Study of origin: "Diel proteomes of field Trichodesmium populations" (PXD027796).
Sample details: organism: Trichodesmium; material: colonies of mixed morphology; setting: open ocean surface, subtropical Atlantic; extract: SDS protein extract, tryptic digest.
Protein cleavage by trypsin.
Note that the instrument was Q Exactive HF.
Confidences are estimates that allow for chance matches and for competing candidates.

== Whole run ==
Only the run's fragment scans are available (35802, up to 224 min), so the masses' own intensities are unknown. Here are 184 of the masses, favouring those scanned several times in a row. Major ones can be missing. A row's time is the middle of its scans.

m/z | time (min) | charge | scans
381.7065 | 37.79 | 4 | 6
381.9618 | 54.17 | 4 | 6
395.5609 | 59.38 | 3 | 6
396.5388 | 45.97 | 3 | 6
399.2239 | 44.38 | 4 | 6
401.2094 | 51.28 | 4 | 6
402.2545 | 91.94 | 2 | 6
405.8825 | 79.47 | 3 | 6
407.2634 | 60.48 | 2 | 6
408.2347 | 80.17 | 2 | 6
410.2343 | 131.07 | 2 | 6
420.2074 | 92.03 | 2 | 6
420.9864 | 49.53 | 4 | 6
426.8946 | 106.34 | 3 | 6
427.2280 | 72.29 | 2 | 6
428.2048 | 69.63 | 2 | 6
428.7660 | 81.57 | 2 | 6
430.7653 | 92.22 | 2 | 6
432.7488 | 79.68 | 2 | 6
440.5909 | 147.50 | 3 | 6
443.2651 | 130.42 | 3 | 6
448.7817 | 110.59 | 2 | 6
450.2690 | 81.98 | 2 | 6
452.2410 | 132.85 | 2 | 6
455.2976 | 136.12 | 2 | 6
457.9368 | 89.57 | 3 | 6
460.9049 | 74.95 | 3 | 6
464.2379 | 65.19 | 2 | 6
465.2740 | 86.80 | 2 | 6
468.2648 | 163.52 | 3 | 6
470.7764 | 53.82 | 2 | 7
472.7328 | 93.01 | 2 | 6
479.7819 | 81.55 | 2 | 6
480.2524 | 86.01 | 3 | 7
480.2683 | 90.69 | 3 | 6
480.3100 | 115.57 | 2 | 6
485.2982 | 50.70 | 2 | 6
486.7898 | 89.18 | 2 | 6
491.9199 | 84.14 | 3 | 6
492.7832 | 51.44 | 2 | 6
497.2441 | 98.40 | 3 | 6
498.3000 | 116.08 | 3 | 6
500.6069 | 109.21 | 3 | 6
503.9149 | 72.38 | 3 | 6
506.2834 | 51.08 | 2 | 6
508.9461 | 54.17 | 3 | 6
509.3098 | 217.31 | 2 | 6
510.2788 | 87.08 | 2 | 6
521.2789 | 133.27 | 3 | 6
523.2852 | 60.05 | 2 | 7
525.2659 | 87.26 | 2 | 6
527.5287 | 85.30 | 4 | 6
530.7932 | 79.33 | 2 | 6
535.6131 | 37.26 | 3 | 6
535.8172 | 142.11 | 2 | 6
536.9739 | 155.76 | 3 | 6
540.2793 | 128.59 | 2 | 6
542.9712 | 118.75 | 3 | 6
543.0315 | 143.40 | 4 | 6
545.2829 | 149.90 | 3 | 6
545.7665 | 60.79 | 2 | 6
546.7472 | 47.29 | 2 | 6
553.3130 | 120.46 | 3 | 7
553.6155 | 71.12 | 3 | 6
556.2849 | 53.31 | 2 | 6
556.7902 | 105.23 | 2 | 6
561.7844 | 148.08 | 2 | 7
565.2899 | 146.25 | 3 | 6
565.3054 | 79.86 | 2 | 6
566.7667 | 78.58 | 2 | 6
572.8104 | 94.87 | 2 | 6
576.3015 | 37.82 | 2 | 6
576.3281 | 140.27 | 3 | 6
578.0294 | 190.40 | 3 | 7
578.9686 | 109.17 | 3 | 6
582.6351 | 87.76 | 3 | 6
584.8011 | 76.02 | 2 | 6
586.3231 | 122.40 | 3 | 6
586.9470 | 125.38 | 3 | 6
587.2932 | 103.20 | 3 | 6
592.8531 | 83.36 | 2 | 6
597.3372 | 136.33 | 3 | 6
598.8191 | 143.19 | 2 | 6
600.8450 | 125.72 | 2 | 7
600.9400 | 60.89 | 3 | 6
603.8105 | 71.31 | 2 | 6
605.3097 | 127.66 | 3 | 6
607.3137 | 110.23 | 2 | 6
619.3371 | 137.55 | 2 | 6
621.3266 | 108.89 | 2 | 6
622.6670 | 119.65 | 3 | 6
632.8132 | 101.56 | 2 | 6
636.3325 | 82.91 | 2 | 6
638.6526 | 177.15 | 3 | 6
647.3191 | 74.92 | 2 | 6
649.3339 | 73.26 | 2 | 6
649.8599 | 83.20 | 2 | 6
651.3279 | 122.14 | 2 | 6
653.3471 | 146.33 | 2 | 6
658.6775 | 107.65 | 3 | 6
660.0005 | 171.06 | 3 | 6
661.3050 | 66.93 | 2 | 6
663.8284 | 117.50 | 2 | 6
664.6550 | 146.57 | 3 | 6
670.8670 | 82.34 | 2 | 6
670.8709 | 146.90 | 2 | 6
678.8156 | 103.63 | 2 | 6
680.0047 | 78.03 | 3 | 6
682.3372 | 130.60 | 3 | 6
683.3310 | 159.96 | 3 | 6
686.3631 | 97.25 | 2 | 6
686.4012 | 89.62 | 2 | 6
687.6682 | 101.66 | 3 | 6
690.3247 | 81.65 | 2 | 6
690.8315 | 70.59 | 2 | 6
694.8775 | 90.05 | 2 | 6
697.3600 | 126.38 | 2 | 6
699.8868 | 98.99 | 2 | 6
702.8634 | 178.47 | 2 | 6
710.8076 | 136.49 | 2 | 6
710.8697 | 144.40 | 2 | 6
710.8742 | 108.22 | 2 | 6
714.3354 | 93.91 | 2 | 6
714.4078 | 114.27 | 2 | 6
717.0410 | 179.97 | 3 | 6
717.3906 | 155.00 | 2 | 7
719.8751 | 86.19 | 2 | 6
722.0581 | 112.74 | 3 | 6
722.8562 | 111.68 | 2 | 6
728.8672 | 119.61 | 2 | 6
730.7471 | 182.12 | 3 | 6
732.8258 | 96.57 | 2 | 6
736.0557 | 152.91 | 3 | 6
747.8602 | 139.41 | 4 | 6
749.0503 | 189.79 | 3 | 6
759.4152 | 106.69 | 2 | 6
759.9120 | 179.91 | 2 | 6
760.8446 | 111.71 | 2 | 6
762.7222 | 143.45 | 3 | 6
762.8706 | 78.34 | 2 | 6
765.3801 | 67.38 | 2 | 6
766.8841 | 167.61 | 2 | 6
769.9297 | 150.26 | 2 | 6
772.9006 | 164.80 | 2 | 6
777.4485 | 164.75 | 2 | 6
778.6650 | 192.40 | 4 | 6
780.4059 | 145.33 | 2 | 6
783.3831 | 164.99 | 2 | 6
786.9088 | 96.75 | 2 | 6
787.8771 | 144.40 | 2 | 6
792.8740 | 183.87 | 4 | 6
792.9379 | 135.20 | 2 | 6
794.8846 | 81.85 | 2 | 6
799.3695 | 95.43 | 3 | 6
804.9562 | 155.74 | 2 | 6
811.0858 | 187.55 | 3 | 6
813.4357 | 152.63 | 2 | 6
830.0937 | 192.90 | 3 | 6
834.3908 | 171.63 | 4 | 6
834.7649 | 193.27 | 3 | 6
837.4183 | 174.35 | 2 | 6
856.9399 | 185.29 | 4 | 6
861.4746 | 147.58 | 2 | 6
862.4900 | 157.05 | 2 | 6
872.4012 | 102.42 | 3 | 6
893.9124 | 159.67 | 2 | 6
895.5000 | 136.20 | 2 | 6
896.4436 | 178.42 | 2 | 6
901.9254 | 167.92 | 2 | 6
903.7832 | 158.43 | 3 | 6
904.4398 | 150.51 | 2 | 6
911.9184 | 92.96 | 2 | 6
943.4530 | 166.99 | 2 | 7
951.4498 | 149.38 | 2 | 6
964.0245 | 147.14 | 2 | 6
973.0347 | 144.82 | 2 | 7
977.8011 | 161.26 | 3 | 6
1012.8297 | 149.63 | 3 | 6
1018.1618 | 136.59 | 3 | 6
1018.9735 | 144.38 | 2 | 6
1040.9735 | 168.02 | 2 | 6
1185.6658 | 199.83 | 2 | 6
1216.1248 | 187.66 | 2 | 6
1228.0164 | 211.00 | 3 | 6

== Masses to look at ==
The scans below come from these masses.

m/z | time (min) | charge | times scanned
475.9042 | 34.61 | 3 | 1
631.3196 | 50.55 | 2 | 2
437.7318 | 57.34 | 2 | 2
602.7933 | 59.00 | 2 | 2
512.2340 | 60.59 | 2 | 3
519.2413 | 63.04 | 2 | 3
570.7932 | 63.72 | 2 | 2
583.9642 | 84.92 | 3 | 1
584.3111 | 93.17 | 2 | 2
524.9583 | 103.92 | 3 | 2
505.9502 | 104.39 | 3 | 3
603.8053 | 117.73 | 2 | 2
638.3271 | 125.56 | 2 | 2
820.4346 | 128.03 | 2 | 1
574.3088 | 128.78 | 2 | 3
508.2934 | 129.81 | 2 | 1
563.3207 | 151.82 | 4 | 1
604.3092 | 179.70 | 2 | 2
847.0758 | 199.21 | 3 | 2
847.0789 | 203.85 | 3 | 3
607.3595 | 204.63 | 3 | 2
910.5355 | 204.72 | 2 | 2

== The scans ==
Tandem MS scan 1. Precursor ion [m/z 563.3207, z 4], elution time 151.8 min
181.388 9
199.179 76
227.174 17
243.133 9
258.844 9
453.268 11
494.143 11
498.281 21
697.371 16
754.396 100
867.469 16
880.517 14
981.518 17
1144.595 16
Assignments:
y4	498.28
y6 +AQ	697.37
y7 +G	754.40
y8 +L	867.47
y9 +N	981.52
y10 +Y	1144.60
b2 +II	227.17
a2	199.18
int(IE)	243.13
int(PLEI)	453.27
Interpretation: IIEAVKPLEIYNLGAQSHVR
Conf.: 0.90
Runners-up: -

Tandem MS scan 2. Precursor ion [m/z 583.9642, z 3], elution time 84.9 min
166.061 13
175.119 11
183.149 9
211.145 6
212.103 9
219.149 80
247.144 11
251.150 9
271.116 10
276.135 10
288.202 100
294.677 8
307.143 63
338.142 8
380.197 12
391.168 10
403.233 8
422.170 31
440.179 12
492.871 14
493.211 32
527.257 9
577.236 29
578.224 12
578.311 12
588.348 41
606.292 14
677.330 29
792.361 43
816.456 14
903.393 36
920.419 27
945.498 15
Assignments:
y1 +R	175.12
y2 +L	288.20
y3 +D	403.23
y5 +GK	588.35
y5++	294.68
y7 +EV	816.46
y8 +E	945.50
b4-H2O	440.18
b5-H2O	577.24
b5-NH3	578.22
b6-NH3++	338.14
Interpretation: QEAEHPIEEVGKDLR
Conf.: 0.99
Runners-up: -
Probable co-eluting peptide: VFQDALADC[+57.0215]K, 2+, precursor 583.78. Ions: b2 247.14, y2 307.14, y3 422.17, y4 493.21, y5 606.29, y6 677.33, y7 792.36, y8 920.42

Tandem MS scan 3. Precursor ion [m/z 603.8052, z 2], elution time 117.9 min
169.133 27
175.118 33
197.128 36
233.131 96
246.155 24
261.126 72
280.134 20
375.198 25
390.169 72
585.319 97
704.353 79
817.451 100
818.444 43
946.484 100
Assignments:
y1 +R	175.12
y2 +A	246.16
y3 +E	375.20
y6 +SLE	704.35
y7 +I	817.45
y8 +E	946.48
b2 +M[+15.9949]L	261.13
b3 +E	390.17
b2-CH4SO	197.13
a2	233.13
Interpretation: M[+15.9949]LEISLEEAR
Conf.: 0.99
Runners-up: -

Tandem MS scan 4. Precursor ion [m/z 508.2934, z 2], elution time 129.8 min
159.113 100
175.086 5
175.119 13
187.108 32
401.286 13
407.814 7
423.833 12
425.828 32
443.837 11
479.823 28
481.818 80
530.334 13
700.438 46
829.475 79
Assignments:
y1 +R	175.12
y3 +LL	401.29
y4 +E	530.33
y6 +GI	700.44
y7 +E	829.48
b2 +SV	187.11
a2	159.11
Interpretation: SVEGIELLR
Conf.: 0.99
Runners-up: -

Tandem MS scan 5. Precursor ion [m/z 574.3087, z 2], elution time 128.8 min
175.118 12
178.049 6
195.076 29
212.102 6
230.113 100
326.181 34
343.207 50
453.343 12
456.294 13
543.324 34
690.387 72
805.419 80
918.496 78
Assignments: no assignments
Interpretation: unknown

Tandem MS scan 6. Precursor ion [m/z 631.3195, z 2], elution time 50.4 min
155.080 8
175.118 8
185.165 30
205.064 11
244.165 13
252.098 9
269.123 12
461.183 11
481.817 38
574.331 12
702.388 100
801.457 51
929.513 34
Assignments:
y1 +R	175.12
y5	574.33
y7 +AG	702.39
y8 +V	801.46
y9 +Q	929.51
b2 +M[+15.9949]G	205.06
b4 +QQ	461.18
b3-CH4SO	269.12
Interpretation: M[+15.9949]GQQVAGGLTQR
Conf.: 0.99
Runners-up: -

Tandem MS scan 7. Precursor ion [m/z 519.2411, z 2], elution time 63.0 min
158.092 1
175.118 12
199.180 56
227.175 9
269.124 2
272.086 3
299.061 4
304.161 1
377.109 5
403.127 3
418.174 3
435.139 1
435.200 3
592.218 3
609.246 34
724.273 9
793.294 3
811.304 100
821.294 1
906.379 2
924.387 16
Assignments:
y1 +R	175.12
y2 +E	304.16
y3 +M	435.20
y4 +C[+71.0371]	609.25
y5 +D	724.27
y6 +S	811.30
y7 +I	924.39
b2 +II	227.18
y1-NH3	158.09
y3-NH3	418.17
y4-NH3	592.22
y6-H2O	793.29
y7-H2O	906.38
a2	199.18
int(SDC[+71.0371])	377.11
Interpretation: IISDC[+71.0371]MER
Conf.: 0.90
Runners-up: -

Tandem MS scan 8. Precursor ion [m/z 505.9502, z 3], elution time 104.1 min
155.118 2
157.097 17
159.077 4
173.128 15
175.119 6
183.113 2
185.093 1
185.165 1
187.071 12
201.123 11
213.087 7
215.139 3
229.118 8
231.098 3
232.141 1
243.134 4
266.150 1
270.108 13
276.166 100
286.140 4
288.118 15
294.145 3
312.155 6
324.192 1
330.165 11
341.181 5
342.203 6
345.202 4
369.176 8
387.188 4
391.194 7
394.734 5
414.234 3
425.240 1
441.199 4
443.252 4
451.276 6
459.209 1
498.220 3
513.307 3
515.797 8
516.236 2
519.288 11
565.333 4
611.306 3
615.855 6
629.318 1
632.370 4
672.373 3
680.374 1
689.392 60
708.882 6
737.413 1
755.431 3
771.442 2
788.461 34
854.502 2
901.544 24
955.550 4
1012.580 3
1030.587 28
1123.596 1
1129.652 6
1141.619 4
Assignments:
y1 +R	175.12
y2 +T	276.17
y3 +D	391.19
y4 +K	519.29
y5 +I	632.37
y6 +G	689.39
y6++	345.20
y7 +V	788.46
y7++	394.73
y8 +L	901.54
y8++	451.28
y9 +E	1030.59
y9++	515.80
y10 +V	1129.65
y10++	565.33
y11++ +T	615.86
y12++ +E	680.37
y13++ +G	708.88
b2 +VG	157.10
b3 +E	286.14
b4 +T	387.19
y6-NH3	672.37
y7-NH3	771.44
y9-H2O	1012.58
b4-H2O	369.18
int(GE-CO)	159.08
int(TV-CO)	173.13
int(TV-H2O)	183.11
int(GE)	187.07
int(TV)	201.12
int(ET-H2O)	213.09
int(EL-CO)	215.14
int(VE)	229.12
int(ET)	231.10
int(EL)	243.13
int(GET-H2O)	270.11
int(GET)	288.12
int(ETV-H2O)	312.16
int(VEL-H2O)	324.19
int(ETV)	330.17
int(VEL)	342.20
int(GIKD)	414.23
int(TVEL)	443.25
int(ETVE)	459.21
Interpretation: VGETVELVGIKDTR
Conf.: 0.99
Runners-up: -

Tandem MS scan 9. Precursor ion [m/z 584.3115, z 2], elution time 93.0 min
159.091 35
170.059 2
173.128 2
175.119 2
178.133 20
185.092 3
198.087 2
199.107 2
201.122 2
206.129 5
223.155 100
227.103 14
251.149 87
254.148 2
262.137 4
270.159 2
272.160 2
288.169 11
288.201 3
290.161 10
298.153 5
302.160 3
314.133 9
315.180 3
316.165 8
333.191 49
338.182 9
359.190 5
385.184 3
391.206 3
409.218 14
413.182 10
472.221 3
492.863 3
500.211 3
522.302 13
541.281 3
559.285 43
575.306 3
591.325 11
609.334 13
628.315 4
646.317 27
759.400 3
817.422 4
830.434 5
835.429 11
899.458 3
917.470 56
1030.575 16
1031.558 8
Assignments:
y2 +WK	333.19
y4 +PE	559.29
y5 +S	646.32
y6 +I	759.40
y7 +A	830.43
y8 +S	917.47
b2 +HL	251.15
b3 +S	338.18
b4 +A	409.22
b5 +I	522.30
b6 +S	609.33
b8 +PE	835.43
y2-H2O	315.18
y2-NH3	316.17
y8-H2O	899.46
b4-H2O	391.21
b6-H2O	591.33
b8-H2O	817.42
a2	223.16
parent-H2O++	575.31
int(LS-CO)	173.13
int(SP)	185.09
int(PE-CO)	199.11
int(LS)	201.12
int(PE)	227.10
int(LSA-H2O)	254.15
int(LSA)	272.16
int(SPE)	314.13
int(SAIS)	359.19
int(PEW)	413.18
int(SPEW)	500.21
W immonium	159.09
Interpretation: HLSAISPEWK
Conf.: 0.99
Runners-up: -

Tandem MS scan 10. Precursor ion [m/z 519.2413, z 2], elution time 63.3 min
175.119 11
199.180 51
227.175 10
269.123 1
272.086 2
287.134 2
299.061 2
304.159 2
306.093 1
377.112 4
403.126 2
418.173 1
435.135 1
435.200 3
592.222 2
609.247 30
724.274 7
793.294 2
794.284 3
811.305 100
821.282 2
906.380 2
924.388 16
The same precursor as scan 7 and at about the same time. Shared peaks include that scan's b2, y1, y2, y3, y4, y5, y6 and y7.
Assignments:
y1 +R	175.12
y2 +E	304.16
y3 +M	435.20
y4 +C[+71.0371]	609.25
y5 +D	724.27
y6 +S	811.31
y7 +I	924.39
b2 +II	227.18
y2-NH3	287.13
y3-NH3	418.17
y4-NH3	592.22
y6-H2O	793.29
y6-NH3	794.28
y7-H2O	906.38
a2	199.18
int(C[+71.0371]M)	306.09
int(SDC[+71.0371])	377.11
int(C[+71.0371]ME)	435.14
Interpretation: IISDC[+71.0371]MER
Conf.: 0.90
Runners-up: -

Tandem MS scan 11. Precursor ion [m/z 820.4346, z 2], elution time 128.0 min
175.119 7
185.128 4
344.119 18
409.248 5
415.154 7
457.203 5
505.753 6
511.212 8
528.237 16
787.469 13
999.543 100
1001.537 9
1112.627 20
Assignments:
y1 +R	175.12
y6	787.47
y8 +PD	999.54
y9 +I	1112.63
b2 +IA	185.13
b5 +NND	528.24
b5-NH3	511.21
int(NND)	344.12
int(ANND)	415.15
int(NNDI)	457.20
Interpretation: IANNDIPDILEEKR
Conf.: 0.90
Runners-up: -

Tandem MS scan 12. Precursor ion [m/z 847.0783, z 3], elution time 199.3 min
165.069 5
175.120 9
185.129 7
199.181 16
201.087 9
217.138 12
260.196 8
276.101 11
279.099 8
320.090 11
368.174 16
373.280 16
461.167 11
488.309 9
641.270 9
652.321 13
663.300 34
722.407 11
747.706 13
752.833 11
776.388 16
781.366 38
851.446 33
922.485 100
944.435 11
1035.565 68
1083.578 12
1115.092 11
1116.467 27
Assignments:
y2 +LK	260.20
y3 +L	373.28
y4 +D	488.31
y6 +AY	722.41
y7 +E	851.45
y8 +A	922.49
y9 +I	1035.57
b3 +MVH	368.17
b6 +NGI	652.32
b7 +E	781.37
b8 +Y	944.44
b10 +GD	1116.47
b13++ +M[+15.9949]QL	752.83
int(IA)	185.13
int(AE)	201.09
int(M[+15.9949]Q)	276.10
int(YD)	279.10
int(GDM[+15.9949])	320.09
Interpretation: MVHNGIEYGDM[+15.9949]QLIAEAYDLLK
Conf.: 0.95
Runners-up: MVHNGIEYGDM[+15.9949]QLIAEAYDILK (0.05)
The I/L forms fit the peaks equally well.

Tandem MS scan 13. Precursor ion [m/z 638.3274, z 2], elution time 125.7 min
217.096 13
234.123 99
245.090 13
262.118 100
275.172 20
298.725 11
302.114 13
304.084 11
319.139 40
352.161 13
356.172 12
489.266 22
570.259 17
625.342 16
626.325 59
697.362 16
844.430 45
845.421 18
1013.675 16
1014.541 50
Assignments:
y3 +AGK	275.17
y5 +VD	489.27
y6 +H	626.33
y7 +A	697.36
y8 +F	844.43
y10 +GI	1014.54
b2 +NF	262.12
b3 +G	319.14
b2-NH3	245.09
b3-NH3	302.11
a2	234.12
int(HVD)	352.16
int(FAH)	356.17
Interpretation: NFGIFAHVDAGK
Conf.: 0.99
Runners-up: -

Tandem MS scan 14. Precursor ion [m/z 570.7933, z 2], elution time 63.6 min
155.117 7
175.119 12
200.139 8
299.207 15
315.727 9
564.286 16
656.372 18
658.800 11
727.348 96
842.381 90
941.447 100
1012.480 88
Assignments:
y1 +R	175.12
y4 +FQN	564.29
y5 +Y	727.35
y6 +D	842.38
y7 +V	941.45
y8 +A	1012.48
b2 +KA	200.14
b3 +V	299.21
Interpretation: KAVDYFQNR
Conf.: 0.99
Runners-up: -

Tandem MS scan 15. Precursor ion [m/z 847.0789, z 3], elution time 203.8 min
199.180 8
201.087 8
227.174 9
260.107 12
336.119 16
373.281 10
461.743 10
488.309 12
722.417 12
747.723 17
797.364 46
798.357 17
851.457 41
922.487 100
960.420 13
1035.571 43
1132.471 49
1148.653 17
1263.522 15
The same precursor as scan 12, but 5 min later. A modification may sit on another residue here, which would move the fragments between the two sites. Shared peaks include that scan's y3, y4, y6, y7, y8 and y9.
Assignments:
y3 +LLK	373.28
y4 +D	488.31
y6 +AY	722.42
y7 +E	851.46
y8 +A	922.49
y8++	461.74
y9 +I	1035.57
y10 +L	1148.65
b7	797.36
b8 +Y	960.42
b10 +GD	1132.47
b11 +M	1263.52
int(LI-CO)	199.18
int(AE)	201.09
int(LI)	227.17
int(MQ)	260.11
int(YGD)	336.12
Interpretation: M[+15.9949]VHNGIEYGDMQLIAEAYDLLK
Conf.: 0.95
Runners-up: M[+15.9949]VHNGIEYGDMQLIAEAYDILK (0.05)
The I/L forms fit the peaks equally well.

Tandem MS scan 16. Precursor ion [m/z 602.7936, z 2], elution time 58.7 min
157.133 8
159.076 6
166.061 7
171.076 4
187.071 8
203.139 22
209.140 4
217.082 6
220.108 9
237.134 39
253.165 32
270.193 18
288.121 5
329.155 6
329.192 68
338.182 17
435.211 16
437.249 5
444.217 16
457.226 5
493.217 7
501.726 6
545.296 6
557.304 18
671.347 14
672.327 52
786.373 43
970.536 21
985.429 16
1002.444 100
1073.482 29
Assignments:
y2 +AI	203.14
b2 +IR	270.19
b5 +TGE	557.30
b6 +D	672.33
b7 +N	786.37
b8++ +T	444.22
b9 +D	1002.44
b9++	501.73
b10 +A	1073.48
b2-NH3	253.17
b8-H2O++	435.21
b9-NH3	985.43
b9-NH3++	493.22
int(TG)	159.08
int(GE)	187.07
int(TD)	217.08
Interpretation: IRTGEDNTDAI
Conf.: 0.99
Runners-up: -

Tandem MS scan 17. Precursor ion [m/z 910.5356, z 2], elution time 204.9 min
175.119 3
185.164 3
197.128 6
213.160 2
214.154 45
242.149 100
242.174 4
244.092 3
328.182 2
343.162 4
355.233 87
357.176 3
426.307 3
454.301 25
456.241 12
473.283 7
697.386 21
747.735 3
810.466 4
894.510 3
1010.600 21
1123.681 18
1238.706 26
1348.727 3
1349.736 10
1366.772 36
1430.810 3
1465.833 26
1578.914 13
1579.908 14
Assignments:
y1 +R	175.12
y4 +QVA	473.28
y9	1010.60
y10 +L	1123.68
y11 +D	1238.71
y12 +Q	1366.77
y13 +V	1465.83
y14 +L	1578.91
b2 +[+57.0215]-IA	242.15
b3 +L	355.23
b4 +V	454.30
b6 +QD	697.39
b7 +L	810.47
y8-NH3	894.51
y12-NH3	1349.74
a2	214.15
a4	426.31
int(LV-CO)	185.16
int(VP)	197.13
int(LV)	213.16
int(QD)	244.09
int(VQD)	343.16
int(QDL)	357.18
int(LVQD)	456.24
y14 iso1	1579.91
Interpretation: [+57.0215]-IALVQDLVPVLEQVAR
Conf.: 0.70
Runners-up: something else (0.30)

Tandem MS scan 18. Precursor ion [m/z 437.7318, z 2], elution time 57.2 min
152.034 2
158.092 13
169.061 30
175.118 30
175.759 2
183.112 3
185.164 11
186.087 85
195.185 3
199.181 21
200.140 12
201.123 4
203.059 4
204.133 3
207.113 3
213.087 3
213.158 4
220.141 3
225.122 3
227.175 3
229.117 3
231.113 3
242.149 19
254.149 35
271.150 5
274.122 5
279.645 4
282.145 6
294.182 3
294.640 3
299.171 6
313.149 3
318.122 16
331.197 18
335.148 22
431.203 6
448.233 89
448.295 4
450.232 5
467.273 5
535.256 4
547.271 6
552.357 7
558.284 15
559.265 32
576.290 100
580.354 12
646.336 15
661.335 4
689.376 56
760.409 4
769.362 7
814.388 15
Assignments:
y1 +R	175.12
y2 +C[+57.0215]	335.15
y3 +L	448.23
y4 +Q	576.29
y5 +I	689.38
b2 +AN	186.09
b3 +I	299.17
y2-NH3	318.12
y3-NH3	431.20
y4-H2O	558.28
y4-NH3	559.27
b2-NH3	169.06
b3-NH3	282.15
a2	158.09
int(IQ)	242.15
int(LC[+57.0215])	274.12
Interpretation: ANIQLC[+57.0215]R
Conf.: 0.99
Runners-up: -

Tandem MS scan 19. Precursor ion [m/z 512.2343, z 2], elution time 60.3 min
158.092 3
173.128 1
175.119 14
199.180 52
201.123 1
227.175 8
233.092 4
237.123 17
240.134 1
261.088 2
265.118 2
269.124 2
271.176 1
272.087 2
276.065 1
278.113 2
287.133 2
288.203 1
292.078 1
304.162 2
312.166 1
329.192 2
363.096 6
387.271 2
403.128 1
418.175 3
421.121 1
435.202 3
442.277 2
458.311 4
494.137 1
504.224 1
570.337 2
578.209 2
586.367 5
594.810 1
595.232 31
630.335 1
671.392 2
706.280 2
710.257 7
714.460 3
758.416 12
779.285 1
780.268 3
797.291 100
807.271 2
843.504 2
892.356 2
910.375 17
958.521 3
Against scan 7, the neutral mass is about 14.01 Da lighter. The peaks in common include that scan's b2, y1, y2 and y3. Moved by the same mass: that scan's y4 to 595.23, y5 to 710.26, y6 to 797.29, y7 to 910.38.
Assignments:
y1 +R	175.12
y2 +E	304.16
y3 +M	435.20
y4 +C[+57.0215]	595.23
y5 +D	710.26
y6 +S	797.29
y7 +I	910.38
b2 +II	227.18
y1-NH3	158.09
y2-NH3	287.13
y3-NH3	418.18
y4-NH3	578.21
y6-H2O	779.29
y6-NH3	780.27
y7-H2O	892.36
a2	199.18
int(IS-CO)	173.13
int(IS)	201.12
int(ME)	261.09
int(DC[+57.0215])	276.07
int(C[+57.0215]M)	292.08
int(SDC[+57.0215])	363.10
int(C[+57.0215]ME)	421.12
int(SDC[+57.0215]M)	494.14
Interpretation: IISDC[+57.0215]MER
Conf.: 0.99
Runners-up: -

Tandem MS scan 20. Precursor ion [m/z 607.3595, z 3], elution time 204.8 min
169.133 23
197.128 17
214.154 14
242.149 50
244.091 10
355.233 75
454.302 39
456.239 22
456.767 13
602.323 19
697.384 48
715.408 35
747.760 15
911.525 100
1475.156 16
Assignments:
y5	602.32
y6 +L	715.41
y8 +PV	911.53
b2 +[+57.0215]-IA	242.15
b3 +L	355.23
b4 +V	454.30
b6 +QD	697.38
a2	214.15
int(VP-CO)	169.13
int(VP)	197.13
int(QD)	244.09
Interpretation: [+57.0215]-IALVQDLVPVLEQVAR
Conf.: 0.40
Runners-up: something else (0.60)

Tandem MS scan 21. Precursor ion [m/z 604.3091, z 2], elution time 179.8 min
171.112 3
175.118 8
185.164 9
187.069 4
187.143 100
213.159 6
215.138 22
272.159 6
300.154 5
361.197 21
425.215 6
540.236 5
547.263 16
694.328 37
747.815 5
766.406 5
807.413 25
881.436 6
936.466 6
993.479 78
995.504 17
Assignments:
y1 +R	175.12
y2 +W	361.20
y4 +GE	547.26
y5 +F	694.33
y6 +L	807.41
y7 +E	936.47
y8 +G	993.48
b2 +TL	215.14
b3 +G	272.16
a2	187.14
int(LG)	171.11
int(GE)	187.07
int(LGE)	300.15
Interpretation: TLGELFGEWR
Conf.: 0.99
Runners-up: -

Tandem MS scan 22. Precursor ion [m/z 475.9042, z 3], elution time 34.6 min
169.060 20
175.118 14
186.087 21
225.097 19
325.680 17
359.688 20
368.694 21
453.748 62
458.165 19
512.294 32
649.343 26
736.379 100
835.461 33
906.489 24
Assignments:
y1 +R	175.12
y4 +SHI	512.29
y5 +H	649.34
y6 +S	736.38
y6++	368.69
y7 +V	835.46
y8 +A	906.49
y8++	453.75
b2 +AN	186.09
y6-H2O++	359.69
b2-NH3	169.06
int(SH)	225.10
Interpretation: ANNGYAVSHSHIR
Conf.: 0.99
Runners-up: -

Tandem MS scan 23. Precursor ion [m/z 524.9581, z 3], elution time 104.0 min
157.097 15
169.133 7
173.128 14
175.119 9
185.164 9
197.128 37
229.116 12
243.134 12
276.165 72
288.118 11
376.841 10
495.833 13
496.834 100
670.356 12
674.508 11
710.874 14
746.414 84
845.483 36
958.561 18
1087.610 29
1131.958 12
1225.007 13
Assignments:
y1 +R	175.12
y2 +T	276.17
y6	746.41
y7 +V	845.48
y8 +L	958.56
y9 +E	1087.61
b2 +VG	157.10
int(VE)	229.12
int(EL)	243.13
int(GET)	288.12
Interpretation: VGETVELVGIK[+57.0215]DTR
Conf.: 0.35
Runners-up: VGETVELVGIKD[+57.0215]TR (0.35); something else (0.30)
These differ only in where the modification sits.

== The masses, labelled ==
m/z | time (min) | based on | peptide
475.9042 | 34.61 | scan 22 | ANNGYAVSHSHIR
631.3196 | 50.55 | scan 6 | M[+15.9949]GQQVAGGLTQR
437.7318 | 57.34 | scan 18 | ANIQLC[+57.0215]R
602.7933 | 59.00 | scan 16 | IRTGEDNTDAI
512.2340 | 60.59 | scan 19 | IISDC[+57.0215]MER
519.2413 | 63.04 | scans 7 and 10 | IISDC[+71.0371]MER
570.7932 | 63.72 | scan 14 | KAVDYFQNR
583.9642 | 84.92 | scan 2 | QEAEHPIEEVGKDLR
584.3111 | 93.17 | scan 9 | HLSAISPEWK
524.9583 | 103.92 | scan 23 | VGETVELVGIK[+57.0215]DTR (only a guess)
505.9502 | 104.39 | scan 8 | VGETVELVGIKDTR
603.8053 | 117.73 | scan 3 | M[+15.9949]LEISLEEAR
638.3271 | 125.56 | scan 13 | NFGIFAHVDAGK
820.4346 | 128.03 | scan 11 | IANNDIPDILEEKR
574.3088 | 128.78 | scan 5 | unassigned
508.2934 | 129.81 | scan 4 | SVEGIELLR
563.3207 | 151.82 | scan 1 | IIEAVKPLEIYNLGAQSHVR
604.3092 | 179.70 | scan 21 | TLGELFGEWR
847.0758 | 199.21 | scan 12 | MVHNGIEYGDM[+15.9949]QLIAEAYDLLK
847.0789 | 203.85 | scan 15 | M[+15.9949]VHNGIEYGDMQLIAEAYDLLK
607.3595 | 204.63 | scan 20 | [+57.0215]-IALVQDLVPVLEQVAR (only a guess)
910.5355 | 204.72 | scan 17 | [+57.0215]-IALVQDLVPVLEQVAR (uncertain)